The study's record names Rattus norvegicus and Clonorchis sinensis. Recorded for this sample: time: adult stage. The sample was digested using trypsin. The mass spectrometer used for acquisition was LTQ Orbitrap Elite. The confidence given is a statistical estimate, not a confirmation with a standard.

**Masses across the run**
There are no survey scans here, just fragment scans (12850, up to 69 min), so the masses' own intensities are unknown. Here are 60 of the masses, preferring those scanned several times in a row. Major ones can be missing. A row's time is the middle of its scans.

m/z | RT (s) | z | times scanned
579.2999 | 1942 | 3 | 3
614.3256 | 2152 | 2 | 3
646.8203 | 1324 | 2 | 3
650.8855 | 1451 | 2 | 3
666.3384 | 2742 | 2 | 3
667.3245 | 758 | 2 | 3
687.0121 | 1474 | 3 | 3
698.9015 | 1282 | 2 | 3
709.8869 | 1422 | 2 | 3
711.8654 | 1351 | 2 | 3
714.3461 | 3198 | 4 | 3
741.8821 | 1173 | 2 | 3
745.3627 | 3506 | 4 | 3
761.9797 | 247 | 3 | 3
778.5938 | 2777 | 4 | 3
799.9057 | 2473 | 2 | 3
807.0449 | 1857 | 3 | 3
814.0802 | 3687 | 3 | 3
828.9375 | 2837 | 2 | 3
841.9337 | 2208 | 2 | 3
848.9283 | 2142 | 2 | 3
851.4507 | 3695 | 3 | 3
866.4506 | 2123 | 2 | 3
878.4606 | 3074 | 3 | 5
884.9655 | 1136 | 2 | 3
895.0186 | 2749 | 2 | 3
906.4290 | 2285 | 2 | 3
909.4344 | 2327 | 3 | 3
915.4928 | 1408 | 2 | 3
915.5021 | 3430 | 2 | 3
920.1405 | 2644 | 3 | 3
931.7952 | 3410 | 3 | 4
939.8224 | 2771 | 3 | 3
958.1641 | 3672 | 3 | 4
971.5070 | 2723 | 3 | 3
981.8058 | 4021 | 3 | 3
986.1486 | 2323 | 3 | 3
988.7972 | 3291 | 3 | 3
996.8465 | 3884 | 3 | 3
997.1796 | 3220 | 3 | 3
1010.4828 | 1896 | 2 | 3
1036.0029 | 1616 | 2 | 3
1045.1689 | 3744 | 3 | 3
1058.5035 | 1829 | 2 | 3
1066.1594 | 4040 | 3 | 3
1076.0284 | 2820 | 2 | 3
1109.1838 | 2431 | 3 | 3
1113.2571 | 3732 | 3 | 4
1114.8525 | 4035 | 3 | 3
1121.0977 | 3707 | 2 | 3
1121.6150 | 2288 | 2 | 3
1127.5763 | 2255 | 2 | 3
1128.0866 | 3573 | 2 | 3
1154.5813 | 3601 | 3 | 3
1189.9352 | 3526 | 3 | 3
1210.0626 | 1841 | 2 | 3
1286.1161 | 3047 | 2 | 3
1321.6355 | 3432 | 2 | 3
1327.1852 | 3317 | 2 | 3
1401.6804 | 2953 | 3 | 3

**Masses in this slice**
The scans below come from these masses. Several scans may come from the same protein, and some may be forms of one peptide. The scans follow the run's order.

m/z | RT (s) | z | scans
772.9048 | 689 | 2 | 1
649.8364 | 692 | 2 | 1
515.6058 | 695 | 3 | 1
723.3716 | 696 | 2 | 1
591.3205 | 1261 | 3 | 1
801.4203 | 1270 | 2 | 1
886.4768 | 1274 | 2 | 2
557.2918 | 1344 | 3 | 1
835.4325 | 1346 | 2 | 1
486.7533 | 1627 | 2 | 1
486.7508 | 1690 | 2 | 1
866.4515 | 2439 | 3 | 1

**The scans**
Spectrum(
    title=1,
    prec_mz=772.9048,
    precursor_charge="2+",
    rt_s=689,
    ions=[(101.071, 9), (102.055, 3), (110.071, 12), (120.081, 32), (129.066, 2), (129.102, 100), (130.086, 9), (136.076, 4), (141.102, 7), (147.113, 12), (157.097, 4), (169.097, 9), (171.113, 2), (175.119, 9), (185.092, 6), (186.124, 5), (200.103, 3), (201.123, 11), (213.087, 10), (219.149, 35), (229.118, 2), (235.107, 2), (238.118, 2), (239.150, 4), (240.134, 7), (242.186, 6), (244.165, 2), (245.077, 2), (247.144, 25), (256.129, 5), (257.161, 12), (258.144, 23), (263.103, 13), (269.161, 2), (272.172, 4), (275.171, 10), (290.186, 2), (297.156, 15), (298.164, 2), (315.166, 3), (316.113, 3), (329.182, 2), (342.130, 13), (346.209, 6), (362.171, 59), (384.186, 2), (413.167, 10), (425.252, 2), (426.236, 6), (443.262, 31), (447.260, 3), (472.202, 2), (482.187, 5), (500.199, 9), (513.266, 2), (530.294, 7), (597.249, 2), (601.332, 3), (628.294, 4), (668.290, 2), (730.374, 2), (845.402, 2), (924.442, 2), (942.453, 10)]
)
Shortlist:
#1 VFDIKPDEASPAQK - very strong
Source protein: NADH-cytochrome b5 reductase (CSKR_112077, A0A8T1MRI7)
Peaks accounted for: y1-H2O+ at 129.10, b3+ at 362.17, a2+ at 219.15, immonium F at 120.08, y4+ at 443.26, b2+ at 247.14, y2-NH3+ at 258.14, PAQ internal at 297.16, FD internal at 263.10, PDE internal at 342.13, y2-H2O+ at 257.16, y1+ at 147.11, DI-CO internal at 201.12, PD internal at 213.09, y2+ at 275.17, PDEA internal at 413.17, y9+ at 942.45, immonium Q at 101.07, y1-NH3+ at 130.09, PA internal at 169.10, PDEAS internal at 500.20, y5+ at 530.29, PA-CO internal at 141.10, y3+ at 346.21, IK internal at 242.19, SP internal at 185.09, y4-NH3+ at 426.24, ASP internal at 256.13, SP-CO internal at 157.10, y6+ at 601.33, immonium E at 102.06, AQ internal at 200.10, DEA internal at 316.11, FD-CO internal at 235.11, y7+ at 730.37, SPAQ internal at 384.19, ASP-H2O internal at 238.12, y4-H2O+ at 425.25, DE internal at 245.08, y5-NH3+ at 513.27, y8+ at 845.40, y3-NH3+ at 329.18, PDEASP internal at 597.25, DI internal at 229.12, y9-H2O+ at 924.44

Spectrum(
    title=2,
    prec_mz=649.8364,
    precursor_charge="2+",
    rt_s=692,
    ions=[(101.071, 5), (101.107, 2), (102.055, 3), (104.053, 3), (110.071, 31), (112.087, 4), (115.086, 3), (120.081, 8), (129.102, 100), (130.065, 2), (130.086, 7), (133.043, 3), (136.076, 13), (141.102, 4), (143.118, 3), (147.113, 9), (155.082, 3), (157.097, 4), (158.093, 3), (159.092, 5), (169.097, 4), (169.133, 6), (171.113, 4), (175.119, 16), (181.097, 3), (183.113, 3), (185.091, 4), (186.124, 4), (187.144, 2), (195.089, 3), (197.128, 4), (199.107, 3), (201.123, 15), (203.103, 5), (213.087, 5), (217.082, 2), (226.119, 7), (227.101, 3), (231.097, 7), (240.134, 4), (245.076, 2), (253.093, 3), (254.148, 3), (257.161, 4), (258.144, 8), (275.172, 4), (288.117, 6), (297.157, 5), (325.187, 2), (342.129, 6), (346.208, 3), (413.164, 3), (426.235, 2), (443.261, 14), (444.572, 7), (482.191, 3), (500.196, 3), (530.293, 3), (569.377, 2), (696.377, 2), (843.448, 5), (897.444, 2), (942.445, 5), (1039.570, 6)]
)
Relative to scan 1, the neutral mass is about 246.14 Da lighter. Shared peaks include scan 1's y1+, y2+, y3+, y4+, y5+ and y9+.
Shortlist:
#1 DIKPDEASPAQK - very strong
Source protein: NADH-cytochrome b5 reductase (CSKR_112077, A0A8T1MRI7)
Peaks accounted for: y1-H2O+ at 129.10, a2+ at 201.12, y4+ at 443.26, y1+ at 147.11, y2-NH3+ at 258.14, y1-NH3+ at 130.09, y9+ at 942.45, immonium Q at 101.07, y2+ at 275.17, y2-H2O+ at 257.16, immonium E at 102.06, y5+ at 530.29, y3+ at 346.21, immonium K at 101.11, y4-NH3+ at 426.24

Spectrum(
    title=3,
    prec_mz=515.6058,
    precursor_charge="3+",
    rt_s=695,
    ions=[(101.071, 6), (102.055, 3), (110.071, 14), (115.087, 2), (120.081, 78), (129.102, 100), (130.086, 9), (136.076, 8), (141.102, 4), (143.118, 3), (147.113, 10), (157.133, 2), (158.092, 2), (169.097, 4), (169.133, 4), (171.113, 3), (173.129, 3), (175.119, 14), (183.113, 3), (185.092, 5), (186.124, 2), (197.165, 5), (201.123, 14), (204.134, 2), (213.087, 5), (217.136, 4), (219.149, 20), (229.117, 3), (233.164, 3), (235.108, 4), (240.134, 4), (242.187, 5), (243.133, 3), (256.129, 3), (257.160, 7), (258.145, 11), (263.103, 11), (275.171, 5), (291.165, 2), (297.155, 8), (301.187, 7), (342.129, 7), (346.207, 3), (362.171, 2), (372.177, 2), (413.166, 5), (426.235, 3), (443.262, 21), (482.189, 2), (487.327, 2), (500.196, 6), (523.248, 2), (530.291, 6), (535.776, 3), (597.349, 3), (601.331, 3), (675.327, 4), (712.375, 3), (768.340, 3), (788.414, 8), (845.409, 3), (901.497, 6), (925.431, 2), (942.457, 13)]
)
The same neutral mass as scan 1, in a different charge state and at about the same time. Shared peaks include that scan's y1+, y2+, y3+, y4+, y5+, y6+, y8+ and y9+.
Shortlist:
#1 VFDIKPDEASPAQK - very strong
Source protein: NADH-cytochrome b5 reductase (CSKR_112077, A0A8T1MRI7)
Peaks accounted for: y1-H2O+ at 129.10, immonium F at 120.08, y4+ at 443.26, a2+ at 219.15, y9+ at 942.46, y2-NH3+ at 258.15, y1+ at 147.11, y1-NH3+ at 130.09, PAQ internal at 297.16, y2-H2O+ at 257.16, PDE internal at 342.13, immonium Q at 101.07, PDEAS internal at 500.20, y5+ at 530.29, PDEA internal at 413.17, y2+ at 275.17, y10++ at 535.78, immonium E at 102.06, y6+ at 601.33, y8+ at 845.41, y4-NH3+ at 426.24, y3+ at 346.21, ASP internal at 256.13, b3+ at 362.17, y9-NH3+ at 925.43

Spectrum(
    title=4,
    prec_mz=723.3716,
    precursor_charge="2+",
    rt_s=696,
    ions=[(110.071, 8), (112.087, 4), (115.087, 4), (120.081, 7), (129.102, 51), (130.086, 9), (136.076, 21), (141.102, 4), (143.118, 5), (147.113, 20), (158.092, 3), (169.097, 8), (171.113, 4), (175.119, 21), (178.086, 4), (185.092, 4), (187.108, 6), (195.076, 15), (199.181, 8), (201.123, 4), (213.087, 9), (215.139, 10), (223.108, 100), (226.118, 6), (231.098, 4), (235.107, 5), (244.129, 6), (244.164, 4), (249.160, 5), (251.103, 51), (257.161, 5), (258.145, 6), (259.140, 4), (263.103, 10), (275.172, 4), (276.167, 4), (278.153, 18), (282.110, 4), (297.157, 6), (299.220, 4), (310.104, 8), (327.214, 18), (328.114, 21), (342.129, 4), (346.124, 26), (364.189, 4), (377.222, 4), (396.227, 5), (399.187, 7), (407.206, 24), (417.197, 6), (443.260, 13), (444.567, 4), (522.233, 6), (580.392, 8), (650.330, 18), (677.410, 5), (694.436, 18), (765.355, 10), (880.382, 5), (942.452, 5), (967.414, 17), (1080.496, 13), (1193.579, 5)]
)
Relative to scan 1, this peptide measures about 99.07 Da lighter. Shared peaks include that scan's y1+, y2+, y4+ and y9+. Shifted by that mass: that scan's b3+ to 263.10 (b2+ here).
Shortlist:
#1 FDIKPDEASPAQK - strong
Source protein: NADH-cytochrome b5 reductase (CSKR_112077, A0A8T1MRI7)
Peaks accounted for: y1-H2O+ at 129.10, y1+ at 147.11, y4+ at 443.26, b2+ at 263.10, y1-NH3+ at 130.09, immonium F at 120.08, y2-NH3+ at 258.15, a2+ at 235.11, y9+ at 942.45, y2-H2O+ at 257.16, y2+ at 275.17

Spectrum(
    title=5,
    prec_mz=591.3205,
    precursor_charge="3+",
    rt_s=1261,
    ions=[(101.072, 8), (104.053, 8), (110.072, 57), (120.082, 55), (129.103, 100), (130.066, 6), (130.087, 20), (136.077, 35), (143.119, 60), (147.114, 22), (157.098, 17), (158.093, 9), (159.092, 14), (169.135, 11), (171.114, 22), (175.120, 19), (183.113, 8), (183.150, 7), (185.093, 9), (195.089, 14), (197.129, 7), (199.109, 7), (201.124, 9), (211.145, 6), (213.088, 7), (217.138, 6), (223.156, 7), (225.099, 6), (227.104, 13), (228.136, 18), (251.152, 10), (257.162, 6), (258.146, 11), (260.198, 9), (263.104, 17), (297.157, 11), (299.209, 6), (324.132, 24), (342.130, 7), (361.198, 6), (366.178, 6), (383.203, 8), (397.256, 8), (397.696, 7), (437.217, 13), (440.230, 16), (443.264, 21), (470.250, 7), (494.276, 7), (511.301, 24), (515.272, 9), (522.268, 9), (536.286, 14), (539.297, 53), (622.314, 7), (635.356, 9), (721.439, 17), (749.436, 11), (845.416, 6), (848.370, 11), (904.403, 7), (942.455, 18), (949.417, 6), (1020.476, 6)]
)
Relative to scan 3, the neutral mass is about 227.14 Da heavier. Shared peaks include that scan's y1+, y4+ and y9+.
Shortlist:
#1 GLGVFDIKPDEASPAQK - strong
Source protein: NADH-cytochrome b5 reductase (CSKR_112077, A0A8T1MRI7)
Peaks accounted for: y1-H2O+ at 129.10, a2+ at 143.12, immonium F at 120.08, b2+ at 171.11, y1+ at 147.11, y4+ at 443.26, y1-NH3+ at 130.09, b3+ at 228.14, y9+ at 942.46, y2-NH3+ at 258.15, PAQ internal at 297.16, immonium Q at 101.07, PDE internal at 342.13, y2-H2O+ at 257.16

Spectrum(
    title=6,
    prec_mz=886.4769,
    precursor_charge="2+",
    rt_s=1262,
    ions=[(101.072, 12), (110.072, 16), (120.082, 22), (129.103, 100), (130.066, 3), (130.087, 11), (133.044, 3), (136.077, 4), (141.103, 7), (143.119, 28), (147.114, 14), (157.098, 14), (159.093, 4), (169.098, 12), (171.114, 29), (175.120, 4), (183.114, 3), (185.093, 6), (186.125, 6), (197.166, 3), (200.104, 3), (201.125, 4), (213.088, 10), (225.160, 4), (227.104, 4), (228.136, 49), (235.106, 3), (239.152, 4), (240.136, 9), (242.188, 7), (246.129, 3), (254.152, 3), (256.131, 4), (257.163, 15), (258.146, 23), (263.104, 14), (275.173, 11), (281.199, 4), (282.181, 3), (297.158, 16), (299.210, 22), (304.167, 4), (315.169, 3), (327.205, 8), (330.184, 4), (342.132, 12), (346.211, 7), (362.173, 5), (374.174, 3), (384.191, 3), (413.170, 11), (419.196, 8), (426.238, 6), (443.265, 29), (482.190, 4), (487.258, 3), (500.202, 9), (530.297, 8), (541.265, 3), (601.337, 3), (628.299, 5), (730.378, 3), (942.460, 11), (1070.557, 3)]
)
The same neutral mass as scan 5, in a different charge state and at about the same time. The peaks in common include that scan's b2+, b3+, y1+, y4+ and y9+.
Shortlist:
#1 GLGVFDIKPDEASPAQK - very strong
Source protein: NADH-cytochrome b5 reductase (CSKR_112077, A0A8T1MRI7)
Peaks accounted for: y1-H2O+ at 129.10, b3+ at 228.14, y4+ at 443.27, b2+ at 171.11, a2+ at 143.12, y2-NH3+ at 258.15, immonium F at 120.08, a4+ at 299.21, PAQ internal at 297.16, y2-H2O+ at 257.16, y1+ at 147.11, immonium Q at 101.07, PDE internal at 342.13, y2+ at 275.17, y9+ at 942.46, y1-NH3+ at 130.09, PDEA internal at 413.17, PDEAS internal at 500.20, b4+ at 327.21, y5+ at 530.30, GVFD internal at 419.20, y3+ at 346.21, y4-NH3+ at 426.24, VFD internal at 362.17, GVF internal at 304.17, ASP internal at 256.13, SPAQ internal at 384.19, y7+ at 730.38, y6+ at 601.34, y10+ at 1070.56

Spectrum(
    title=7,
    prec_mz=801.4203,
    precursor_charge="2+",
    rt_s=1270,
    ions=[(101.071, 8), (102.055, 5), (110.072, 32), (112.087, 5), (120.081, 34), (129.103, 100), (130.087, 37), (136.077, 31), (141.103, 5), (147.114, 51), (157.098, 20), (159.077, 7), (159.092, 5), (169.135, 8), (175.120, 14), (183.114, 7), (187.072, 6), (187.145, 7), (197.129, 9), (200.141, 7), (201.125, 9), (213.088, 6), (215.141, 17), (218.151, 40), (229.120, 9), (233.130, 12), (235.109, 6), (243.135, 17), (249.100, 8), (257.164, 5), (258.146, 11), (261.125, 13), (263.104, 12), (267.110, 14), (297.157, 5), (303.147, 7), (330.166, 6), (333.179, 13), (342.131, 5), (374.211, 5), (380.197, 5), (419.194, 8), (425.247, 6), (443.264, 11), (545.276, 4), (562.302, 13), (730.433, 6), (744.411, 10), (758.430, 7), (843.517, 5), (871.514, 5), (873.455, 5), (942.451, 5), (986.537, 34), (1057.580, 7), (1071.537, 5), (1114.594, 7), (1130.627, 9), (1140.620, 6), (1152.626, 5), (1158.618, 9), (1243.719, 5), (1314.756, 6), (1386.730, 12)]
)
Compared with scan 3, this peptide measures about 57.03 Da heavier. Recurring here: that scan's y1+, y4+ and y9+. Moved by the same mass: scan 3's b3+ to 419.19 (b4+ here).
Shortlist:
#1 GVFDIKPDEASPAQK - moderate
Source protein: NADH-cytochrome b5 reductase (CSKR_112077, A0A8T1MRI7), if the peptide is right
Peaks accounted for: a2+ at 129.10, y1+ at 147.11, y1-NH3+ at 130.09, immonium F at 120.08, b2+ at 157.10, y4+ at 443.26, y2-NH3+ at 258.15, b4+ at 419.19, immonium Q at 101.07, PAQ internal at 297.16, PDE internal at 342.13, y9+ at 942.45, immonium E at 102.06, y2-H2O+ at 257.16

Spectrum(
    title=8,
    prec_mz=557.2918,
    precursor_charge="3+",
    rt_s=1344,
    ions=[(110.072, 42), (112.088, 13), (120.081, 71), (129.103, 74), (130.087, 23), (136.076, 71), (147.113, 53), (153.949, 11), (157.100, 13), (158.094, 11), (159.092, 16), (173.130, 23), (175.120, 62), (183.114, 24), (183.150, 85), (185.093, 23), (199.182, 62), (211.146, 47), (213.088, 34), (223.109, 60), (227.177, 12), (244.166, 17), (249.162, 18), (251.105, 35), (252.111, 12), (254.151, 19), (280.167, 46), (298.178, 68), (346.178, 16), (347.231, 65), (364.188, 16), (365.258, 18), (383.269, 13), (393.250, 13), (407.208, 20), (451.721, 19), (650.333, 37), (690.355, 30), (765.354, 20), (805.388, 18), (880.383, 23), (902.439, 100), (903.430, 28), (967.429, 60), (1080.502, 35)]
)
Shortlist:
#1 LLSYILSDDKDMTR - very strong
Source protein: NADH-cytochrome b5 reductase (CSKR_112077, A0A8T1MRI7)
Peaks accounted for: immonium Y at 136.08, y1+ at 175.12, a2+ at 199.18, y8+ at 967.43, y5+ at 650.33, y9+ at 1080.50, y7+ at 880.38, y6+ at 765.35, y3+ at 407.21, LSY-H2O internal at 346.18, LSY internal at 364.19, immonium R-NH3 at 112.09, b2+ at 227.18, y1-NH3+ at 158.09

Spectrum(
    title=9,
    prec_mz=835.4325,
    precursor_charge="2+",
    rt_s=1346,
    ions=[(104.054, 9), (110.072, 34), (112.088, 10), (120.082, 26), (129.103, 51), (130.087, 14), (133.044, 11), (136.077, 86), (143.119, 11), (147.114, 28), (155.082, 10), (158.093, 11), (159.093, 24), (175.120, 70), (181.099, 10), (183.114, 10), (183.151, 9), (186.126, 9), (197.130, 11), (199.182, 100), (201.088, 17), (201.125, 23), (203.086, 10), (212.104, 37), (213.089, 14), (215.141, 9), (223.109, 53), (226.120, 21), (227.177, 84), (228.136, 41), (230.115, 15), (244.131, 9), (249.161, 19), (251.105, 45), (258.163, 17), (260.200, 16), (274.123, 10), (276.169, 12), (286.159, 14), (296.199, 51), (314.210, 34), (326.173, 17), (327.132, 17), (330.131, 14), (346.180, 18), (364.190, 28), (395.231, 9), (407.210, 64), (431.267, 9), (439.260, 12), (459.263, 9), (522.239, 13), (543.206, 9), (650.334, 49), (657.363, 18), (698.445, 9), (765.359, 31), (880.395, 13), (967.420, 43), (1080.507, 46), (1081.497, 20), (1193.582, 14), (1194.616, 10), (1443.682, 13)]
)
Same neutral mass as scan 8, at another charge and at about the same time. Shared peaks include scan 8's b2+, y1+, y3+, y5+, y6+, y7+, y8+ and y9+.
Shortlist:
#1 LLSYILSDDKDMTR - very strong
Source protein: NADH-cytochrome b5 reductase (CSKR_112077, A0A8T1MRI7)
Peaks accounted for: a2+ at 199.18, immonium Y at 136.08, b2+ at 227.18, y1+ at 175.12, y3+ at 407.21, SY-CO internal at 223.11, b3-H2O+ at 296.20, y5+ at 650.33, y9+ at 1080.51, SY internal at 251.11, y8+ at 967.42, b3+ at 314.21, y6+ at 765.36, LSY internal at 364.19, LS internal at 201.13, LSY-H2O internal at 346.18, y10+ at 1193.58, y4+ at 522.24, y7+ at 880.40, y12+ at 1443.68, y2+ at 276.17, y1-NH3+ at 158.09, LS-H2O internal at 183.11, immonium R-NH3 at 112.09, DK internal at 244.13, b4-H2O+ at 459.26, immonium M at 104.05

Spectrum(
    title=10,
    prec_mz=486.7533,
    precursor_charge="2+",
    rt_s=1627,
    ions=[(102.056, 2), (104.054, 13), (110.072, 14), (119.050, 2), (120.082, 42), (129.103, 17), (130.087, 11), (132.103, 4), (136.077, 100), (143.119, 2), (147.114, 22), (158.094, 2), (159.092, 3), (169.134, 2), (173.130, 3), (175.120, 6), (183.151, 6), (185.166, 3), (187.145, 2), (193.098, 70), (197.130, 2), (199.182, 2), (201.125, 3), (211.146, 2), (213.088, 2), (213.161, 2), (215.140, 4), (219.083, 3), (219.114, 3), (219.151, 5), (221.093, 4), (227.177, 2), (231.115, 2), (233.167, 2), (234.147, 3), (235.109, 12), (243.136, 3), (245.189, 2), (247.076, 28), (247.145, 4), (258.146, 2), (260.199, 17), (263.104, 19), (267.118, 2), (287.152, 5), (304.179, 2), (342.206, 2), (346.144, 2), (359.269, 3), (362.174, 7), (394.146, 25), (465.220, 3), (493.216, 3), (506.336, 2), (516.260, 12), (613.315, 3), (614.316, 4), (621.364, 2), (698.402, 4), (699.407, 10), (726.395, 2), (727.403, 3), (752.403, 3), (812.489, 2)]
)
Shortlist:
#1 GYMDFVIK - very strong
Source protein: NADH-cytochrome b5 reductase (CSKR_112077, A0A8T1MRI7)
Peaks accounted for: immonium Y at 136.08, a2+ at 193.10, immonium F at 120.08, MD internal at 247.08, MDF internal at 394.15, y1+ at 147.11, DF internal at 263.10, y1-H2O+ at 129.10, y2+ at 260.20, immonium M at 104.05, DF-CO internal at 235.11, y1-NH3+ at 130.09, DFV internal at 362.17, FV-CO internal at 219.15, FV internal at 247.15, b2+ at 221.09, MD-CO internal at 219.08, VI-CO internal at 185.17, MDFV internal at 493.22, y3+ at 359.27, y6+ at 752.40, y4+ at 506.34, y5+ at 621.36, VI internal at 213.16

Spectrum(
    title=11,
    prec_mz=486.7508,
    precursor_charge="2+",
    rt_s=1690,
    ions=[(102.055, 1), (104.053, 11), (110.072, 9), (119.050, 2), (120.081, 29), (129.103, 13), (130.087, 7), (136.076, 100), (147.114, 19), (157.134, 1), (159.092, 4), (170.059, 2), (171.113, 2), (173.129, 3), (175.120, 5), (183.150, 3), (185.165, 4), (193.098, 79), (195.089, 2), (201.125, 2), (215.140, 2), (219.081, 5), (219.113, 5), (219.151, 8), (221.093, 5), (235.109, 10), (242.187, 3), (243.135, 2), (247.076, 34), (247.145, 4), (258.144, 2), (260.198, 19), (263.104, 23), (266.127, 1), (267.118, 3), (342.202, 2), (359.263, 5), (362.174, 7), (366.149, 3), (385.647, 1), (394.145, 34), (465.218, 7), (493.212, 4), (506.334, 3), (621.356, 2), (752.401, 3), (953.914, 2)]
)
The same precursor as scan 10. Shared peaks include that scan's b2+, y1+, y2+, y3+, y4+, y5+ and y6+.
Shortlist:
#1 GYMDFVIK - very strong
Source protein: NADH-cytochrome b5 reductase (CSKR_112077, A0A8T1MRI7)
Peaks accounted for: immonium Y at 136.08, a2+ at 193.10, MDF internal at 394.15, MD internal at 247.08, immonium F at 120.08, DF internal at 263.10, y2+ at 260.20, y1+ at 147.11, y1-H2O+ at 129.10, immonium M at 104.05, DF-CO internal at 235.11, FV-CO internal at 219.15, DFV internal at 362.17, y1-NH3+ at 130.09, b2+ at 221.09, MD-CO internal at 219.08, y3+ at 359.26, FV internal at 247.15, MDFV internal at 493.21, y4+ at 506.33, y2-H2O+ at 242.19, y6+ at 752.40, y5+ at 621.36

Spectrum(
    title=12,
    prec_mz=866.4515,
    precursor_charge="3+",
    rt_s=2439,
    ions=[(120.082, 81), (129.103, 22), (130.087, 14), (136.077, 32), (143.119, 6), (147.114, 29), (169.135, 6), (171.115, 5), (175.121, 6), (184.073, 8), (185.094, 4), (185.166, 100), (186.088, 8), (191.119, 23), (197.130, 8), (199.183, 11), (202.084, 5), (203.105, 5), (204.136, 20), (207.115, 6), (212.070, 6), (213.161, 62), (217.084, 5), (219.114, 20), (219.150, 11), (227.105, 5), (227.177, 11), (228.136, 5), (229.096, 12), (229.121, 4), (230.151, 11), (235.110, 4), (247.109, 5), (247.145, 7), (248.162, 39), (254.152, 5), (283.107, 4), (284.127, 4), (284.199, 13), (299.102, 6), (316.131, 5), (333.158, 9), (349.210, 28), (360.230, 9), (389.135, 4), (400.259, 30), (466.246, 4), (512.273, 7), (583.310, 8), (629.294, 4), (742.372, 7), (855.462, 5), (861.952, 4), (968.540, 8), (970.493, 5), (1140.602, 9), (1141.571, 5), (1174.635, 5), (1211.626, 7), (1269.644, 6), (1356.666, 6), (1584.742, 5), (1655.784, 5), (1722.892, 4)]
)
Shortlist:
#1 LVFANNSEGDILLRDELDAYTTK - strong
Source protein: NADH-cytochrome b5 reductase (CSKR_112077, A0A8T1MRI7)
Peaks accounted for: a2+ at 185.17, immonium F at 120.08, b2+ at 213.16, y2+ at 248.16, immonium Y at 136.08, y1+ at 147.11, y3+ at 349.21, FA-CO internal at 191.12, y1-H2O+ at 129.10, FA internal at 219.11, y1-NH3+ at 130.09, NN internal at 229.10, VF-CO internal at 219.15, y2-H2O+ at 230.15, IL-CO internal at 199.18, IL internal at 227.18, FAN internal at 333.16, b3+ at 360.23, y5+ at 583.31, AN internal at 186.09, NS-H2O internal at 184.07, VF internal at 247.15, y4+ at 512.27, AY-CO internal at 207.12, NS internal at 202.08, SE internal at 217.08, TT internal at 203.11, AY internal at 235.11, DI internal at 229.12, TT-H2O internal at 185.09, y15+ at 1722.89, y15++ at 861.95, SEGD internal at 389.14

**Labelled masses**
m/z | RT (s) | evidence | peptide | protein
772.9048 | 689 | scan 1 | VFDIKPDEASPAQK | NADH-cytochrome b5 reductase (A0A8T1MRI7)
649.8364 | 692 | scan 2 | DIKPDEASPAQK | NADH-cytochrome b5 reductase (A0A8T1MRI7)
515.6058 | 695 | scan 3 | VFDIKPDEASPAQK | NADH-cytochrome b5 reductase (A0A8T1MRI7)
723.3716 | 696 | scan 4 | FDIKPDEASPAQK | NADH-cytochrome b5 reductase (A0A8T1MRI7)
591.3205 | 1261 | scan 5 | GLGVFDIKPDEASPAQK | NADH-cytochrome b5 reductase (A0A8T1MRI7)
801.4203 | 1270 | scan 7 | GVFDIKPDEASPAQK (uncertain) | NADH-cytochrome b5 reductase (A0A8T1MRI7), if the peptide is right
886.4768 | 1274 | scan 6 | GLGVFDIKPDEASPAQK | NADH-cytochrome b5 reductase (A0A8T1MRI7)
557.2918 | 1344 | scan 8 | LLSYILSDDKDMTR | NADH-cytochrome b5 reductase (A0A8T1MRI7)
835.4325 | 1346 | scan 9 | LLSYILSDDKDMTR | NADH-cytochrome b5 reductase (A0A8T1MRI7)
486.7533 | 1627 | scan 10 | GYMDFVIK | NADH-cytochrome b5 reductase (A0A8T1MRI7)
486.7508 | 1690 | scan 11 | GYMDFVIK | NADH-cytochrome b5 reductase (A0A8T1MRI7)
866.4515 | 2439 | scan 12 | LVFANNSEGDILLRDELDAYTTK | NADH-cytochrome b5 reductase (A0A8T1MRI7)

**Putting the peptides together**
- Scans 1, 2, 3, 4, 5, 6, 8, 9, 10, 11 and 12: 7 peptides of NADH-cytochrome b5 reductase (CSKR_112077, A0A8T1MRI7). These scans cover residues 106-113, 155-171, 192-205 and 208-230 of its 303 residues. Scan 7 may belong here too.